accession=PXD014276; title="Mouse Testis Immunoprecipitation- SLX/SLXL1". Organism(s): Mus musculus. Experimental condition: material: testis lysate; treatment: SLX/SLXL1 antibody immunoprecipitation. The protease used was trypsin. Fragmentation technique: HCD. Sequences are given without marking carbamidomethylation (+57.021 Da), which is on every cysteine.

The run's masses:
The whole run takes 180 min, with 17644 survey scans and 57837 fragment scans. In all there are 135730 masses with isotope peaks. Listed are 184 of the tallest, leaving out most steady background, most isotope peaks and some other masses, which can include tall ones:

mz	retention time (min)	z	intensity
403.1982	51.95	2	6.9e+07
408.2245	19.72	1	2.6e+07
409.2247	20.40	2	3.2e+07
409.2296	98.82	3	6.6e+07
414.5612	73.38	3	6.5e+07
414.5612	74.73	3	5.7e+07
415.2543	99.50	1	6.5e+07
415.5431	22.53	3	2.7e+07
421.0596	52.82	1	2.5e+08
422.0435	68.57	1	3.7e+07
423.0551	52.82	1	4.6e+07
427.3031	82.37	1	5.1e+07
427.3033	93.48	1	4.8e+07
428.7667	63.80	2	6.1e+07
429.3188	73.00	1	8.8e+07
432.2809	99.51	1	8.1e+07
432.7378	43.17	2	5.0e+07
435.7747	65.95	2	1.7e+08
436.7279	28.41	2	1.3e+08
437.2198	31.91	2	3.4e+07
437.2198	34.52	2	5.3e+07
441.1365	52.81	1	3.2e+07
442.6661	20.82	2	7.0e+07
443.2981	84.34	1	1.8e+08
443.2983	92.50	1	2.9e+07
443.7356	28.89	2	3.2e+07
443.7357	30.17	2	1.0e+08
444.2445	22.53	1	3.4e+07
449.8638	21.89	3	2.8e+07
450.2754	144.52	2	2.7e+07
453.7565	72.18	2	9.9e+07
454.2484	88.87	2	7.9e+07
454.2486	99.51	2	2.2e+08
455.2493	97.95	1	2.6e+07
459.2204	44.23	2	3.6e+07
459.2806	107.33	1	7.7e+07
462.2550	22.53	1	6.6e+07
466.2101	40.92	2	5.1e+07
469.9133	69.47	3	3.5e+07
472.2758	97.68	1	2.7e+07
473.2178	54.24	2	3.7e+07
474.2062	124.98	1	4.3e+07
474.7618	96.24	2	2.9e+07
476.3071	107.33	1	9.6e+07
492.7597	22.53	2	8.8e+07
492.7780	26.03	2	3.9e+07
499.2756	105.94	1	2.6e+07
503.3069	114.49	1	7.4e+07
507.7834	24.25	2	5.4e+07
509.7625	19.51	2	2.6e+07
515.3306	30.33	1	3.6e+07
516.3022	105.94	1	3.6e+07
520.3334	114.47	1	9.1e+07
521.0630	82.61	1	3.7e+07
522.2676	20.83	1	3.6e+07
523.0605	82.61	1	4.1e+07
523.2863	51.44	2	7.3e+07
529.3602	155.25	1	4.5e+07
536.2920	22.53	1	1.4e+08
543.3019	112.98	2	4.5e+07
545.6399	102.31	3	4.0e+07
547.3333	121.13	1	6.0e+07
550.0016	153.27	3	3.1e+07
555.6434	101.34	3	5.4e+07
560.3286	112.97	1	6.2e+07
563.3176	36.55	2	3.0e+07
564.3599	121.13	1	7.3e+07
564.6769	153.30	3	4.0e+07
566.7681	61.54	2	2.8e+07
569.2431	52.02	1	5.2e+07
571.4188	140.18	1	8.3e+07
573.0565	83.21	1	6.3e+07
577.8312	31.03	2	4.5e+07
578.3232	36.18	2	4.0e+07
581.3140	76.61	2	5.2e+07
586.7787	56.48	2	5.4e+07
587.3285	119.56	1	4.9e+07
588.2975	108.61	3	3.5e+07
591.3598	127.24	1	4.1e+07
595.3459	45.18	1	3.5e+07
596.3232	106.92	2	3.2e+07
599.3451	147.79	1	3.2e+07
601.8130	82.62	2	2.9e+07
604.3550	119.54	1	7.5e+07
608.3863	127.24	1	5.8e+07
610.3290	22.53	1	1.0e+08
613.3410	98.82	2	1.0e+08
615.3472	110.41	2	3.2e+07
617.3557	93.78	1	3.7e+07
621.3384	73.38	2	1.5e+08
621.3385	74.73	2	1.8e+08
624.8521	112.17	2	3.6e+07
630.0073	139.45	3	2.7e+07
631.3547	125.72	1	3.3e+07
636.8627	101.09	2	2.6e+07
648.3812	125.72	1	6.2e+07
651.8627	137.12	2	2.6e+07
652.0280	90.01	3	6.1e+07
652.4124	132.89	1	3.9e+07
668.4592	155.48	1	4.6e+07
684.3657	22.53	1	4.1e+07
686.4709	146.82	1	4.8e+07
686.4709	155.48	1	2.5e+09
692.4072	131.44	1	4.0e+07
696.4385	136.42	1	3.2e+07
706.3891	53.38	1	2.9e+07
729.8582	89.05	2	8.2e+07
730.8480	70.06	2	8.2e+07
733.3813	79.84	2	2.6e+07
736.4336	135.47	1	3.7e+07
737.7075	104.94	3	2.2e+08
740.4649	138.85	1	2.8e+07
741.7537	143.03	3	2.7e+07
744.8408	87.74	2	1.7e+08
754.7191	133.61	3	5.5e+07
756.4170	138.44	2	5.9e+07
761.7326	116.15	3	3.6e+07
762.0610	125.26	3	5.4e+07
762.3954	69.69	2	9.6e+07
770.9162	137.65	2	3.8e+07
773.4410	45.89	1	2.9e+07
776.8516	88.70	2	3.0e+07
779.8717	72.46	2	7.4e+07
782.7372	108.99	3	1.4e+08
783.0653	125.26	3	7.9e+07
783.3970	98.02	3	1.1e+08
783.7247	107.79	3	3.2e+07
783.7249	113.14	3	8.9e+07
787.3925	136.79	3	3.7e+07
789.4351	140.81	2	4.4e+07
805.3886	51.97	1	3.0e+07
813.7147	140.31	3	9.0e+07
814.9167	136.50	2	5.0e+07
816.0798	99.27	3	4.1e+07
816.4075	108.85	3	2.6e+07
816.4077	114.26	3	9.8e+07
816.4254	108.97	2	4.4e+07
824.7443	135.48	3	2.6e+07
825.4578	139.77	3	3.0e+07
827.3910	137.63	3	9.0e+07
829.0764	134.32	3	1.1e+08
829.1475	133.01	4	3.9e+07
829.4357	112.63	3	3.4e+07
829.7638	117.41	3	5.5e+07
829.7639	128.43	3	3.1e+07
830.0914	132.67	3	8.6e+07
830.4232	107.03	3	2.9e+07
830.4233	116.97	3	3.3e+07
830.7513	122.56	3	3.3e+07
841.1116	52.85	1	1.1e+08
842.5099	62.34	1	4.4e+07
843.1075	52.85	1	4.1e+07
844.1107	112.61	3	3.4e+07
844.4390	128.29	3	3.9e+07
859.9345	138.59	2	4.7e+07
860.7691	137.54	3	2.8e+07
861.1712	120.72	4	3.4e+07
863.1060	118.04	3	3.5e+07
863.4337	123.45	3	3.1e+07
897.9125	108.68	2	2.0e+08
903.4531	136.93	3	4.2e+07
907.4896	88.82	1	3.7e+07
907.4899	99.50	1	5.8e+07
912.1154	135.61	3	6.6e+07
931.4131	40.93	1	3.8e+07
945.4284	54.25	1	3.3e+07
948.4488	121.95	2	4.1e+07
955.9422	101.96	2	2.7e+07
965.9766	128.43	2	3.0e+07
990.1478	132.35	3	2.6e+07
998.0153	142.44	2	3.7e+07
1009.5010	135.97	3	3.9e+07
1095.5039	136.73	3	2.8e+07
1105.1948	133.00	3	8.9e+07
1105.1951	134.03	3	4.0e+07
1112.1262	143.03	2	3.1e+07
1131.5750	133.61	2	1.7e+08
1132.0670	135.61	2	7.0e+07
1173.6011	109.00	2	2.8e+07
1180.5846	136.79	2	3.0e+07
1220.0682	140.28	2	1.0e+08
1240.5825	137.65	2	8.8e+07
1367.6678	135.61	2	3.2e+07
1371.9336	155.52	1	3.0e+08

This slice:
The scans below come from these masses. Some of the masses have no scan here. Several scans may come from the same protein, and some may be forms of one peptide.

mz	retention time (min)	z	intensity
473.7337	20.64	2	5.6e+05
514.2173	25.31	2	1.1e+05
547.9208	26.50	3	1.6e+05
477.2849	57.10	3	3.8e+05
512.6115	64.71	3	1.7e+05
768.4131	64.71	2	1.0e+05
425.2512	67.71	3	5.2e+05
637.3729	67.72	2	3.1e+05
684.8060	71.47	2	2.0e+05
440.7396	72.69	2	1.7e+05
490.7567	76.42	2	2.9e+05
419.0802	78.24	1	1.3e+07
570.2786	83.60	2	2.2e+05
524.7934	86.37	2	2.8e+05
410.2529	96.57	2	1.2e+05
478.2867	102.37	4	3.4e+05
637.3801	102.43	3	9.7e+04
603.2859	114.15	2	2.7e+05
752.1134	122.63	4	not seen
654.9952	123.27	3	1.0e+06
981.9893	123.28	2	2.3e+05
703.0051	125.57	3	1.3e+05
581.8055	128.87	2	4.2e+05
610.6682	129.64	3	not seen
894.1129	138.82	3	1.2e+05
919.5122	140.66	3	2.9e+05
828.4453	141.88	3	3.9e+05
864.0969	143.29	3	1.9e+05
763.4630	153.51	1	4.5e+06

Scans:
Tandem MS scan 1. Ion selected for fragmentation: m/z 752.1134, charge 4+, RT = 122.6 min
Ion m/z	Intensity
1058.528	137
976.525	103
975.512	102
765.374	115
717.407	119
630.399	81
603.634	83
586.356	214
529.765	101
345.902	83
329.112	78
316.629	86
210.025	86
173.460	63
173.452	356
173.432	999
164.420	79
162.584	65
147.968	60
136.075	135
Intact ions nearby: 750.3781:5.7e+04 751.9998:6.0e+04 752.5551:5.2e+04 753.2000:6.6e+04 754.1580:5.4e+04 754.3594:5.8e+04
Putative peptide: DCIHTVLKEELASAEYSPDEMPQLTK picked at isotope +1, probability 60%; else another sequence or form, probability 40%
Source protein: Dynein light chain Tctex-type protein 2B (Dynlt2b, Q9CQ66), if the peptide is right
Annotation: 586.356: y5 | 717.407: y6 | 1058.528: y9 | 529.765: y9²⁺ | 136.075: imm(Y)

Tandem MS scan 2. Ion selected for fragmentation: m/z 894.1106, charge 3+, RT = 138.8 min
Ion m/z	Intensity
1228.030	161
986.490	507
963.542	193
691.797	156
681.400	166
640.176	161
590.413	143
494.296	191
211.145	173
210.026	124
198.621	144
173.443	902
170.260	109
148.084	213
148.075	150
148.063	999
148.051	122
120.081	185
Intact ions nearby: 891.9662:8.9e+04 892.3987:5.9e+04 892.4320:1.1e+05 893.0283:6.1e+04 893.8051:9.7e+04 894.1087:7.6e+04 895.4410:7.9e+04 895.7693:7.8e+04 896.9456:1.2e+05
Putative peptide: LPPIPYPNAPCFNNVAEYESFLK, probability 60%; else another sequence or form, probability 40%
Source protein: U7 snRNA-associated Sm-like protein LSm11 (Lsm11, Q8BUV6), if the peptide is right
Annotation: 494.296: y4 | 986.490: y8 | 211.145: b2 | 681.400: b6 | 963.542: b9 | 120.081: imm(F)

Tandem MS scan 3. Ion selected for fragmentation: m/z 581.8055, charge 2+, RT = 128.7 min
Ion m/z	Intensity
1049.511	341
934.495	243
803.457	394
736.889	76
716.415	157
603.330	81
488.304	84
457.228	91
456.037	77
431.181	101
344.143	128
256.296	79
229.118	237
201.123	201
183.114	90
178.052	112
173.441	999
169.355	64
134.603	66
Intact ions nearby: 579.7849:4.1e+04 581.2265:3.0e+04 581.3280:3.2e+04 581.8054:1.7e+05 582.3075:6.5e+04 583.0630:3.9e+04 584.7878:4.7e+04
Putative peptide: IDMSLDDIIK, probability 99%
Source protein: UAP56-interacting factor (Fyttd1, Q91Z49)
Annotation: 488.304: y4 | 603.330: y5 | 716.415: y6 | 803.457: y7 | 934.495: y8 | 1049.511: y9 | 229.118: b2 | 201.123: a2 | 344.143: int LDD | 457.228: int LDDI

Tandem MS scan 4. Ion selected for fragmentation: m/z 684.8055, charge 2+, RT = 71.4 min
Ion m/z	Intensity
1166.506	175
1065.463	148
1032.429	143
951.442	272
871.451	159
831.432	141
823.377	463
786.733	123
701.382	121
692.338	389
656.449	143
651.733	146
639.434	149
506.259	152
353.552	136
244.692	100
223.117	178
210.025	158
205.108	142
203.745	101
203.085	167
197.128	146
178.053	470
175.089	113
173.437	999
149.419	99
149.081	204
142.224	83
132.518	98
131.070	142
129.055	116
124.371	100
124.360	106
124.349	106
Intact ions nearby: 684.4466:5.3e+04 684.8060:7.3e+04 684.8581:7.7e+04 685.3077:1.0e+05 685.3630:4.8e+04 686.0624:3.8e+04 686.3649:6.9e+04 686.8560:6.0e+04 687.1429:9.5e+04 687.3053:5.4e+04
Putative peptide: MATNQMWETTR, probability 99%
Source protein: Cilia- and flagella-associated protein 157 (Cfap157, Q0VFX2)
Annotation: 506.259: y4 | 692.338: y5 | 823.377: y6 | 951.442: y7 | 203.085: b2 | 175.089: a2

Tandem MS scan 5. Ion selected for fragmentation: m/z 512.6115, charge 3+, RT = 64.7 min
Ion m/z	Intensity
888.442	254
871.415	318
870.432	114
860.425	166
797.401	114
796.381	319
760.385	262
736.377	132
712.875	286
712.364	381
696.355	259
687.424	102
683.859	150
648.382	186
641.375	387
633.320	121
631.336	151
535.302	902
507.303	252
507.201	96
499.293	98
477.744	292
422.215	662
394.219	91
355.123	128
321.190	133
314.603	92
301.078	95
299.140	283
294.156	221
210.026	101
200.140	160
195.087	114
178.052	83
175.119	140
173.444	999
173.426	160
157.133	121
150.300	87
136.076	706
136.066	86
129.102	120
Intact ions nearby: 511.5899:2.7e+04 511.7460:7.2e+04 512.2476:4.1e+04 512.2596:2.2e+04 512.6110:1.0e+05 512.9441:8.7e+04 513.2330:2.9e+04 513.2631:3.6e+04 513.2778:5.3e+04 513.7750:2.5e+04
Putative peptide: HGVQLLQENEQLK, probability 99%
Source protein: Cilia- and flagella-associated protein 157 (Cfap157, Q0VFX2)
Annotation: 631.336: y5 | 760.385: y6 | 888.442: y7 | 195.087: b2 | 294.156: b3 | 422.215: b4 | 535.302: b5 | 648.382: b6 | 129.102: y1-H2O | 870.432: y7-H2O | 871.415: y7-NH3 | 394.219: a4 | 507.303: a5

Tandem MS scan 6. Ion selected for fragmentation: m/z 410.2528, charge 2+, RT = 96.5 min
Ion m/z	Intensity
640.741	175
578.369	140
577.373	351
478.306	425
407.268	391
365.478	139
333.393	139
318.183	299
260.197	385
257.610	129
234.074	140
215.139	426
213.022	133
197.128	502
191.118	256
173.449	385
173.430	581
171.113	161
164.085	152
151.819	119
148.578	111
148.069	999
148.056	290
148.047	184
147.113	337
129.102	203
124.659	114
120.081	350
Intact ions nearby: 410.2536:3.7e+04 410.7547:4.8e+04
Putative peptide: EIVAFLK, probability 90%
Source protein: Cilia- and flagella-associated protein 157 (Cfap157, Q0VFX2)
Annotation: 147.113: y1 | 260.197: y2 | 407.268: y3 | 478.306: y4 | 577.373: y5 | 129.102: y1-H2O | 215.139: a2 | 318.183: int VAF | 120.081: imm(F)

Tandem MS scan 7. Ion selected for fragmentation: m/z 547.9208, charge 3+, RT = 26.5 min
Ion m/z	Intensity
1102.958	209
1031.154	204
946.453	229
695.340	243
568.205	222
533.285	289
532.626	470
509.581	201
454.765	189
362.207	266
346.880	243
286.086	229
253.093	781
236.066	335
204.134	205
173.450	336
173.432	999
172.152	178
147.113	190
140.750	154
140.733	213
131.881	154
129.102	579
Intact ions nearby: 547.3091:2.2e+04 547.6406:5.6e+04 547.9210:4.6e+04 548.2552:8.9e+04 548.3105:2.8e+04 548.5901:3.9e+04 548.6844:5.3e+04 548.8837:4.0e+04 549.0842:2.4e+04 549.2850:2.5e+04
Putative peptide: DHAEDKLQNNDSAGK, probability 90%
Source protein: Serine/arginine-rich splicing factor 4 (Srsf4, Q8VE97)
Annotation: 147.113: y1 | 204.134: y2 | 362.207: y4 | 946.453: y9 | 695.340: y13²⁺ | 509.581: y14³⁺ | 253.093: b2 | 568.205: b5 | 129.102: y1-H2O

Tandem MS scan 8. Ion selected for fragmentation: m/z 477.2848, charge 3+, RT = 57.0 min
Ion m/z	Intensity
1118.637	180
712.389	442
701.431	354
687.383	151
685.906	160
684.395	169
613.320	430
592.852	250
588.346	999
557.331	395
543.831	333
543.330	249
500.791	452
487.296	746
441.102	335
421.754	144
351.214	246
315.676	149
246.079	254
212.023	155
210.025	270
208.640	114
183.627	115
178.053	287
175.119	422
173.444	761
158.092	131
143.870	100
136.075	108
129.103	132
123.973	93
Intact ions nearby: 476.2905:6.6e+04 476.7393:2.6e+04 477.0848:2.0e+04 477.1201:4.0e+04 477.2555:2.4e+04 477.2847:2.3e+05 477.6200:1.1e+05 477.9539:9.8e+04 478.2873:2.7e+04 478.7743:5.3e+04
Putative peptide: RRPYGVITGLAAR, probability 99%
Source protein: UAP56-interacting factor (Fyttd1, Q91Z49)
Annotation: 175.119: y1 | 487.296: y5 | 588.346: y6 | 701.431: y7 | 351.214: y7²⁺ | 315.676: b5²⁺ | 421.754: b7²⁺ | 500.791: b9²⁺ | 557.331: b10²⁺ | 592.852: b11²⁺ | 158.092: y1-NH3 | 684.395: y7-NH3 | 613.320: b5-NH3 | 712.389: b6-NH3 | 136.075: imm(Y)

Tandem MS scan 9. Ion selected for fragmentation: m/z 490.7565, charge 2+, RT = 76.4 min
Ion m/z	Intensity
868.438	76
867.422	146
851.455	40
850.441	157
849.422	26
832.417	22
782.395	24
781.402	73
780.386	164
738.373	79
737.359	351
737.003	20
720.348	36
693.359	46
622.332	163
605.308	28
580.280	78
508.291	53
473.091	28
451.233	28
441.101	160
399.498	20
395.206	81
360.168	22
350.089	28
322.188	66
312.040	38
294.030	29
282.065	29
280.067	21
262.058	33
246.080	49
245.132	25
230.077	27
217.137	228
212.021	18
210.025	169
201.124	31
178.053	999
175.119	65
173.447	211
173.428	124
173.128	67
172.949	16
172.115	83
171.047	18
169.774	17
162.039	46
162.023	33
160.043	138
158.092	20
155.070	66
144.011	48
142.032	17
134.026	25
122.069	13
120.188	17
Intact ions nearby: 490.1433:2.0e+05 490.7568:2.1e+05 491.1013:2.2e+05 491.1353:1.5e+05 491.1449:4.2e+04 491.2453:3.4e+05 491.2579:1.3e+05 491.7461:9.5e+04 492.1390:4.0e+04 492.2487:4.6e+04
Putative peptide: LSSLEEFR, probability 99%
Source protein: Cilia- and flagella-associated protein 157 (Cfap157, Q0VFX2)
Annotation: 175.119: y1 | 322.188: y2 | 451.233: y3 | 580.280: y4 | 693.359: y5 | 780.386: y6 | 867.422: y7 | 201.124: b2 | 158.092: y1-NH3 | 173.128: a2

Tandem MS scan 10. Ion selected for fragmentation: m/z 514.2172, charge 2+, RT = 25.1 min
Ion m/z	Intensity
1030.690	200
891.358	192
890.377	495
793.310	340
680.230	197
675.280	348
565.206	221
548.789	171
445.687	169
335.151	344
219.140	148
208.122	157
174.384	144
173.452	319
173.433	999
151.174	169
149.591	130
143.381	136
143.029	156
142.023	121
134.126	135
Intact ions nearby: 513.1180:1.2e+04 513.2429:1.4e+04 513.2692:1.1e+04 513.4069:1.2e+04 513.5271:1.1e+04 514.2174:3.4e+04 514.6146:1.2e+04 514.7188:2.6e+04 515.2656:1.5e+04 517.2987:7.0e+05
Putative peptide: HPIDDDCR, probability 99%
Source protein: BTB/POZ domain-containing protein 9 (Btbd9, Q8C726)
Annotation: 335.151: y2 | 565.206: y4 | 680.230: y5 | 793.310: y6 | 890.377: y7 | 445.687: y7²⁺ | 675.280: b6-H2O

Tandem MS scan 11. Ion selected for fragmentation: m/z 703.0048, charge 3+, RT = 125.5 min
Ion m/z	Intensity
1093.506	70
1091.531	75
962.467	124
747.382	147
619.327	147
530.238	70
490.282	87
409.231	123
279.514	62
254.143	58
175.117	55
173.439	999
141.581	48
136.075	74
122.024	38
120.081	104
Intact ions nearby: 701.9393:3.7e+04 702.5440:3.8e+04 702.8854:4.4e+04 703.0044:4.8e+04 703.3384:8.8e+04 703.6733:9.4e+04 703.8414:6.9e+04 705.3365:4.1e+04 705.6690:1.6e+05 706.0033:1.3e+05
Putative peptide: LCQQLEMLENTQEIMAR, probability 90%
Source protein: Cilia- and flagella-associated protein 157 (Cfap157, Q0VFX2)
Annotation: 175.117: y1 | 490.282: y4 | 619.327: y5 | 747.382: y6 | 962.467: y8 | 1091.531: y9 | 530.238: b4

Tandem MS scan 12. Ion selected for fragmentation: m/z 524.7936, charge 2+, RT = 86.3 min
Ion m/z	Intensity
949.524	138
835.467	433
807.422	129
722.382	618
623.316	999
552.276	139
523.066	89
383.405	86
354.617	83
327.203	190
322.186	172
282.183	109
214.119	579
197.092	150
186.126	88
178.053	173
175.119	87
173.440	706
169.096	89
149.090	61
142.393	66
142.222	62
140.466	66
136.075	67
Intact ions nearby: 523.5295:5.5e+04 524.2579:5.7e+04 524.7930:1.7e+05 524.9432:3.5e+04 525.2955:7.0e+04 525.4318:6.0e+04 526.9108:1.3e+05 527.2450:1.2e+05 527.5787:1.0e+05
Putative peptide: VNLVATEFR, probability 99%
Source protein: Cilia- and flagella-associated protein 157 (Cfap157, Q0VFX2)
Annotation: 175.119: y1 | 322.186: y2 | 552.276: y4 | 623.316: y5 | 722.382: y6 | 835.467: y7 | 214.119: b2 | 327.203: b3 | 197.092: b2-NH3 | 186.126: a2

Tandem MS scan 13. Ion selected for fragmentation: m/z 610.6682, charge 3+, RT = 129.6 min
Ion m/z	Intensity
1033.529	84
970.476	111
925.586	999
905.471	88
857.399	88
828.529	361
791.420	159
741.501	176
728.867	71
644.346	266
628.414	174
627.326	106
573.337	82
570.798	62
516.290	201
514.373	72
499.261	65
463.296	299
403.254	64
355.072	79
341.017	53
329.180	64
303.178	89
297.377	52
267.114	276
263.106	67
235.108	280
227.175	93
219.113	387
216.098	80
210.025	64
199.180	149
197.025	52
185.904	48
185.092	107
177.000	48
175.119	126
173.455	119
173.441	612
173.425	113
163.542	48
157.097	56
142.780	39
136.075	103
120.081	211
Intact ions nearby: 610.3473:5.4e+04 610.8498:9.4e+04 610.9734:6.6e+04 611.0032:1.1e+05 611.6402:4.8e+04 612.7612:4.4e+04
Putative peptide: LLLSQLEQNFQNVQR, probability 99%
Source protein: Cilia- and flagella-associated protein 157 (Cfap157, Q0VFX2)
Annotation: 175.119: y1 | 303.178: y2 | 516.290: y4 | 644.346: y5 | 791.420: y6 | 905.471: y7 | 1033.529: y8 | 227.175: b2 | 499.261: y4-NH3 | 627.326: y5-NH3 | 199.180: a2 | 329.180: int LSQ | 120.081: imm(F)

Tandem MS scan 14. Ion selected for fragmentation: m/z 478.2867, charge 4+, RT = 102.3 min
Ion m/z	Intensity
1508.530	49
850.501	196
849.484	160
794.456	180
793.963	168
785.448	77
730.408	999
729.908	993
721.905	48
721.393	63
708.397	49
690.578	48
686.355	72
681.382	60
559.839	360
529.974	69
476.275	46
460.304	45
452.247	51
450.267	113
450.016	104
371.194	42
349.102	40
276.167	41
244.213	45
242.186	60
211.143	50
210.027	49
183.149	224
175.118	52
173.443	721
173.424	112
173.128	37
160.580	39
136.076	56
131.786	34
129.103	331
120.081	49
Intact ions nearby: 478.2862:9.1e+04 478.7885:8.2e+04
Putative peptide: IPLKPQDLRPLSYITR, probability 99%
Source protein: Cilia- and flagella-associated protein 157 (Cfap157, Q0VFX2)
Annotation: 175.118: y1 | 276.167: y2 | 849.484: y7 | 559.839: y9²⁺ | 681.382: y11²⁺ | 729.908: y12²⁺ | 793.963: y13²⁺ | 850.501: y14²⁺ | 450.016: y15⁴⁺ | 211.143: b2 | 721.393: y12-NH3²⁺ | 785.448: y13-NH3²⁺ | 183.149: a2 | 242.186: int LK | 136.076: imm(Y) | 450.267: y15⁴⁺ M+1 | 730.408: y12²⁺ M+1

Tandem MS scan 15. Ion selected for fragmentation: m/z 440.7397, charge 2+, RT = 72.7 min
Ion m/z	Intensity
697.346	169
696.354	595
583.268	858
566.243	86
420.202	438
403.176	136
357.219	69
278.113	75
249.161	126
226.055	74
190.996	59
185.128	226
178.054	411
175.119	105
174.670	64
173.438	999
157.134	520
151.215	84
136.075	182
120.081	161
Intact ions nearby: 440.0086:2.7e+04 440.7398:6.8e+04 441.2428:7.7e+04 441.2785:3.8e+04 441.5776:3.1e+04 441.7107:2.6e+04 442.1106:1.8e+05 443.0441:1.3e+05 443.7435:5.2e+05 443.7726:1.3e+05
Putative peptide: ALLYGGMR, probability 99%
Source protein: BTB/POZ domain-containing protein 9 (Btbd9, Q8C726)
Annotation: 175.119: y1 | 420.202: y4 | 583.268: y5 | 696.354: y6 | 185.128: b2 | 403.176: y4-NH3 | 566.243: y5-NH3 | 157.134: a2 | 278.113: int YGG | 136.075: imm(Y)

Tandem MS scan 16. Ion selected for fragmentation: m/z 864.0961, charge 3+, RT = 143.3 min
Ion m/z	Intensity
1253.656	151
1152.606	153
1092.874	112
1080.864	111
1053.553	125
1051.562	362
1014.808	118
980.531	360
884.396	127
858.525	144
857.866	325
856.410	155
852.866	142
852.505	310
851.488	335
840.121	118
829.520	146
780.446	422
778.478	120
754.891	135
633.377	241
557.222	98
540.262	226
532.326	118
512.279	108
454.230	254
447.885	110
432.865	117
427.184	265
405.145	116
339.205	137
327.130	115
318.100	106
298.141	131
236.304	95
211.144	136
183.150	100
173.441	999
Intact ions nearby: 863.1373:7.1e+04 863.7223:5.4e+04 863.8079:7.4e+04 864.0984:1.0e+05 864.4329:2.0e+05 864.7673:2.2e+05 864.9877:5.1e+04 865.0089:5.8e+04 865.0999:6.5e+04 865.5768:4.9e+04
Putative peptide: ESQPEAEIPLQDTTAEAFTMLLR, probability 90%
Source protein: BTB/POZ domain-containing protein 9 (Btbd9, Q8C726)
Annotation: 532.326: y4 | 633.377: y5 | 780.446: y6 | 851.488: y7 | 980.531: y8 | 1051.562: y9 | 1152.606: y10 | 1253.656: y11 | 884.396: b8 | 327.130: b3-H2O | 856.410: a8 | 298.141: int PEA | 339.205: int PLQ | 427.184: int PEAE | 454.230: int PLQD

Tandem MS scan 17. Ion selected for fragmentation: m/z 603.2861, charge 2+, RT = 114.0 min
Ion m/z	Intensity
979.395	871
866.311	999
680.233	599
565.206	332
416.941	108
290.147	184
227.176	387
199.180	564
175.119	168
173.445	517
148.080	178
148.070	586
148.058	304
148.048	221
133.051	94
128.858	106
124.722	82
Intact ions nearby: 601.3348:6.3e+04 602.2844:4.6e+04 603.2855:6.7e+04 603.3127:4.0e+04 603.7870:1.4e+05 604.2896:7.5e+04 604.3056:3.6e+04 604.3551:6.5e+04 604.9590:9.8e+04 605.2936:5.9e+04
Putative peptide: LLLWDCDDR, probability 99%
Source protein: BTB/POZ domain-containing protein 9 (Btbd9, Q8C726)
Annotation: 175.119: y1 | 290.147: y2 | 565.206: y4 | 680.233: y5 | 866.311: y6 | 979.395: y7 | 227.176: b2 | 199.180: a2

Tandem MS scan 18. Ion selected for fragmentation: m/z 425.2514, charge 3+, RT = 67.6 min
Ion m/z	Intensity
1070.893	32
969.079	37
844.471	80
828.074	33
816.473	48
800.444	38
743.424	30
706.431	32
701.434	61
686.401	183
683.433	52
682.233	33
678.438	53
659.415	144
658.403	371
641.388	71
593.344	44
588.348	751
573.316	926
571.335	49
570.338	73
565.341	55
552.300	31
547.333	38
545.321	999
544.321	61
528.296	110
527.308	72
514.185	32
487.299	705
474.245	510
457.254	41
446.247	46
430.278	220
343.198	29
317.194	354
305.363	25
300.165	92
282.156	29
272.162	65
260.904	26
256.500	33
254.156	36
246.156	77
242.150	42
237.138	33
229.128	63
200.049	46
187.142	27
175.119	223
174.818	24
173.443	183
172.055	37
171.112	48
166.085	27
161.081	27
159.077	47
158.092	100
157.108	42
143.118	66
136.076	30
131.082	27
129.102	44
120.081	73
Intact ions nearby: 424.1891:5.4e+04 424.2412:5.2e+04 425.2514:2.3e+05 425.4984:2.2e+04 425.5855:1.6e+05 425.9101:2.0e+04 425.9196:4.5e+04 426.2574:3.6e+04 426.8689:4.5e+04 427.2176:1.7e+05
Against scan 8, this peptide measures about 156.10 Da lighter. Recurring here: that scan's y1, y5, y6 and y7.
Putative peptide: RPYGVITGLAAR, probability 99%
Source protein: UAP56-interacting factor (Fyttd1, Q91Z49)
Annotation: 175.119: y1 | 246.156: y2 | 317.194: y3 | 430.278: y4 | 487.299: y5 | 588.348: y6 | 701.434: y7 | 474.245: b4 | 573.316: b5 | 686.401: b6 | 844.471: b8 | 157.108: y1-H2O | 158.092: y1-NH3 | 229.128: y2-NH3 | 300.165: y3-NH3 | 570.338: y6-H2O | 237.138: b2-NH3 | 545.321: a5 | 658.403: a6 | 816.473: a8 | 131.082: int TG-CO | 143.118: int GL-CO | 159.077: int TG | 171.112: int GL | 242.150: int GLA | 272.162: int ITG | 343.198: int TGLA | 136.076: imm(Y)

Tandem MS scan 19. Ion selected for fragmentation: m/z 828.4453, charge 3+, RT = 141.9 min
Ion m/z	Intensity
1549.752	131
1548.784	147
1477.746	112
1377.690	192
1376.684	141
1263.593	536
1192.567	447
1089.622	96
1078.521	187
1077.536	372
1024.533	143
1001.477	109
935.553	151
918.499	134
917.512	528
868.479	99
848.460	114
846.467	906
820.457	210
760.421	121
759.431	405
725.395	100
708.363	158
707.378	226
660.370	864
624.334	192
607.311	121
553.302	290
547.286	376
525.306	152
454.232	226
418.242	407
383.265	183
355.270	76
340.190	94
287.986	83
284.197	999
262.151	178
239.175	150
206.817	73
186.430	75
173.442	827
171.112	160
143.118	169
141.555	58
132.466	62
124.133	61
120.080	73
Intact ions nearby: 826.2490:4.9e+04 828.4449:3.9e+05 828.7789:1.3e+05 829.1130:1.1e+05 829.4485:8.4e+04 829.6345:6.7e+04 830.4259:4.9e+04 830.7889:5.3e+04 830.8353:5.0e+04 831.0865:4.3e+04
Putative peptide: GLIVPLENVATIADCASVIEGVSR, probability 99%
Source protein: BTB/POZ domain-containing protein 9 (Btbd9, Q8C726)
Annotation: 262.151: y2 | 418.242: y4 | 547.286: y5 | 660.370: y6 | 759.431: y7 | 846.467: y8 | 917.512: y9 | 1077.536: y10 | 1192.567: y11 | 1263.593: y12 | 1376.684: y13 | 1477.746: y14 | 1548.784: y15 | 171.112: b2 | 284.197: b3 | 383.265: b4 | 935.553: b9 | 1089.622: b11-H2O | 143.118: a2 | 355.270: a4 | 340.190: int PLE | 454.232: int PLEN | 553.302: int PLENV | 624.334: int PLENVA | 1377.690: y13 M+1

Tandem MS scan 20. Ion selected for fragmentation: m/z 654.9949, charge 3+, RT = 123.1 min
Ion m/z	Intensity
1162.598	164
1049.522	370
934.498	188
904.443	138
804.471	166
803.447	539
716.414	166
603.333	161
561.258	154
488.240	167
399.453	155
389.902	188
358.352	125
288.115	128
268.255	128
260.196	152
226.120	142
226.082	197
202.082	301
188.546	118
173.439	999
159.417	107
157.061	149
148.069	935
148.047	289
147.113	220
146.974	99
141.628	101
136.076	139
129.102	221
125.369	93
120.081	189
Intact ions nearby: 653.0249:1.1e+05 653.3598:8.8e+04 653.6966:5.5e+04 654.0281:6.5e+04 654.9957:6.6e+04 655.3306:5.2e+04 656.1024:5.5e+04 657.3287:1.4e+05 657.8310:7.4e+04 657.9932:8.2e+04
Relative to scan 3, the neutral mass is about 800.37 Da heavier. The peaks in common include scan 3's y5, y6, y7, y8 and y9.
Putative peptide: SNENLDKIDMSLDDIIK, probability 99%
Source protein: UAP56-interacting factor (Fyttd1, Q91Z49)
Annotation: 147.113: y1 | 260.196: y2 | 603.333: y5 | 716.414: y6 | 803.447: y7 | 934.498: y8 | 1049.522: y9 | 1162.598: y10 | 202.082: b2 | 129.102: y1-H2O

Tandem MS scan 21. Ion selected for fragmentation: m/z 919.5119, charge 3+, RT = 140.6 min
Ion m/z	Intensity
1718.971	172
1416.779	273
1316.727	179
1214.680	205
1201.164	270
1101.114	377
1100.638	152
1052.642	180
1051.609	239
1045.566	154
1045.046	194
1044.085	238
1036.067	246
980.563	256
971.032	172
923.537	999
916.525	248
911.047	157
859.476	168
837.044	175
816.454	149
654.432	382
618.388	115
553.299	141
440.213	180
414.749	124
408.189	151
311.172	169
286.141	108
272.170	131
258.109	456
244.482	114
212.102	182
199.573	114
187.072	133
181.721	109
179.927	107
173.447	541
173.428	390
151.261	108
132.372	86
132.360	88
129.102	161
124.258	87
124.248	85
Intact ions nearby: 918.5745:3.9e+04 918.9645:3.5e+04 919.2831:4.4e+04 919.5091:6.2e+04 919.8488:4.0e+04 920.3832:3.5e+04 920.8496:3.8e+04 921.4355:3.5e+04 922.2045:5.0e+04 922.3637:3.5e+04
Putative peptide: EGAVSLLQQLSTITTYKPGDLGLVPR, probability 90%
Source protein: Cilia- and flagella-associated protein 157 (Cfap157, Q0VFX2)
Annotation: 272.170: y2 | 654.432: y6 | 923.537: y9 | 1051.609: y10 | 1214.680: y11 | 1416.779: y13 | 859.476: y16²⁺ | 1044.085: y19²⁺ | 1100.638: y20²⁺ | 187.072: b2 | 258.109: b3 | 971.032: y18-H2O²⁺ | 286.141: int GDL | 440.213: int PGDLG | 553.299: int PGDLGL

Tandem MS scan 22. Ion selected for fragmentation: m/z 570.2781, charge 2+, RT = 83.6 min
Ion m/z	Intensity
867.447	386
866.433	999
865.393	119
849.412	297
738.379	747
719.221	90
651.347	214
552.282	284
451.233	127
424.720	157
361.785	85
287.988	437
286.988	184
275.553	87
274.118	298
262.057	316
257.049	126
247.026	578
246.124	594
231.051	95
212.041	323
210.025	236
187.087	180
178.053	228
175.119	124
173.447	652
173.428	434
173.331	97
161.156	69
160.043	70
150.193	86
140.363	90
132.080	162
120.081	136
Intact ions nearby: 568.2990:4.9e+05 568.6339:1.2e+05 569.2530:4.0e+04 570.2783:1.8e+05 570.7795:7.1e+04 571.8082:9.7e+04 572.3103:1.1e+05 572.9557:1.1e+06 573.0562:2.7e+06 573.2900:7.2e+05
Putative peptide: SWQSVTFER, probability 99%
Source protein: BTB/POZ domain-containing protein 9 (Btbd9, Q8C726)
Annotation: 175.119: y1 | 451.233: y3 | 552.282: y4 | 651.347: y5 | 738.379: y6 | 866.433: y7 | 274.118: b2 | 849.412: y7-NH3 | 424.720: y7-H2O²⁺ | 246.124: a2 | 120.081: imm(F)

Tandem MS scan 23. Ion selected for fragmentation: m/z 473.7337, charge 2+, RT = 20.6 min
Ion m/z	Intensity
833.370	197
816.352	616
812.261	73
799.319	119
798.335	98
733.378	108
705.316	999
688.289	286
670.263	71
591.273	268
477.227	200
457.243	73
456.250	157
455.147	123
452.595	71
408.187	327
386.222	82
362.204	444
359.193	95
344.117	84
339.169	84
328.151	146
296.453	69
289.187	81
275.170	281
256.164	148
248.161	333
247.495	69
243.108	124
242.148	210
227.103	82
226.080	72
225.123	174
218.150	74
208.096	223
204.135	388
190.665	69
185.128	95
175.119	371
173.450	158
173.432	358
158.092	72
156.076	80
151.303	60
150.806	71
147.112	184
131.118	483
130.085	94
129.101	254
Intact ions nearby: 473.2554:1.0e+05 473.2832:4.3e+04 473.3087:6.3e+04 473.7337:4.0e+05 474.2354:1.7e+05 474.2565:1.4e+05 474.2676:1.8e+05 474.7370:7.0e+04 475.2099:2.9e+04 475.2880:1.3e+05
Relative to scan 7, the neutral mass is about 695.29 Da lighter. Recurring here: scan 7's y1, y2 and y4.
Putative peptide: LQNNDSAGK, probability 99%
Source protein: Serine/arginine-rich splicing factor 4 (Srsf4, Q8VE97)
Annotation: 147.112: y1 | 204.135: y2 | 275.170: y3 | 362.204: y4 | 477.227: y5 | 591.273: y6 | 705.316: y7 | 833.370: y8 | 242.148: b2 | 129.101: y1-H2O | 130.085: y1-NH3 | 688.289: y7-NH3 | 816.352: y8-NH3 | 408.187: y8-H2O²⁺ | 225.123: b2-NH3 | 339.169: b3-NH3 | 243.108: int QN | 344.117: int NND

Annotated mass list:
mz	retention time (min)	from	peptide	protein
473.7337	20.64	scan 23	LQNNDSAGK	Srsf4
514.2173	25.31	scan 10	HPIDDDCR	Btbd9
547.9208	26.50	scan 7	DHAEDKLQNNDSAGK	Srsf4
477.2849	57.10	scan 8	RRPYGVITGLAAR	Fyttd1
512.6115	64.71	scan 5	HGVQLLQENEQLK	Cfap157
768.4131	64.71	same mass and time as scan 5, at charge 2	HGVQLLQENEQLK	Cfap157
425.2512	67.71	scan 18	RPYGVITGLAAR	Fyttd1
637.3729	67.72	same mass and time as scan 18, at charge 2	RPYGVITGLAAR	Fyttd1
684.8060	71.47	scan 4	MATNQMWETTR	Cfap157
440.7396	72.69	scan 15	ALLYGGMR	Btbd9
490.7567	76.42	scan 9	LSSLEEFR	Cfap157
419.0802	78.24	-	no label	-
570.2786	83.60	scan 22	SWQSVTFER	Btbd9
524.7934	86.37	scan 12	VNLVATEFR	Cfap157
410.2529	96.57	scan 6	EIVAFLK	Cfap157
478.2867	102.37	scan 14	IPLKPQDLRPLSYITR	Cfap157
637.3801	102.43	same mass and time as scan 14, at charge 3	IPLKPQDLRPLSYITR	Cfap157
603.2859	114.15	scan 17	LLLWDCDDR	Btbd9
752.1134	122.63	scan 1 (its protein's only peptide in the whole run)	DCIHTVLKEELASAEYSPDEMPQLTK picked at isotope +1 (uncertain)	Dynlt2b, if the peptide is right (rests on one peptide)
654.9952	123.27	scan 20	SNENLDKIDMSLDDIIK	Fyttd1
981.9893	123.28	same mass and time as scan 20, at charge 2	SNENLDKIDMSLDDIIK	Fyttd1
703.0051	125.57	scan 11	LCQQLEMLENTQEIMAR	Cfap157
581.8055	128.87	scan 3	IDMSLDDIIK	Fyttd1
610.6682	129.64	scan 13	LLLSQLEQNFQNVQR	Cfap157
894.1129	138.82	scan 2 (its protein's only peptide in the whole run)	LPPIPYPNAPCFNNVAEYESFLK (uncertain)	Lsm11, if the peptide is right (rests on one peptide)
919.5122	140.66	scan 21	EGAVSLLQQLSTITTYKPGDLGLVPR	Cfap157
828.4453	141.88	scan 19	GLIVPLENVATIADCASVIEGVSR	Btbd9
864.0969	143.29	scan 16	ESQPEAEIPLQDTTAEAFTMLLR	Btbd9
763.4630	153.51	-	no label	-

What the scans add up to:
- Scans 3, 8, 18 and 20: 4 peptides of UAP56-interacting factor (Fyttd1, Q91Z49). These scans cover residues 23-39 and 95-107 of its 317 residues.
- Scans 4, 5, 6, 9, 11, 12, 13, 14 and 21: 9 peptides of Cilia- and flagella-associated protein 157 (Cfap157, Q0VFX2). These scans cover residues 84-90, 150-157, 207-215, 217-227, 246-258, 264-280, 311-325, 446-471 and 476-491 of its 523 residues.
- Scans 7 and 23: 2 peptides of Serine/arginine-rich splicing factor 4 (Srsf4, Q8VE97). These scans cover residues 272-286 of its 489 residues.
- Scans 10, 15, 16, 17, 19 and 22: 6 peptides of BTB/POZ domain-containing protein 9 (Btbd9, Q8C726). These scans cover residues 63-93, 312-319, 419-442, 486-494 and 522-530 of its 612 residues.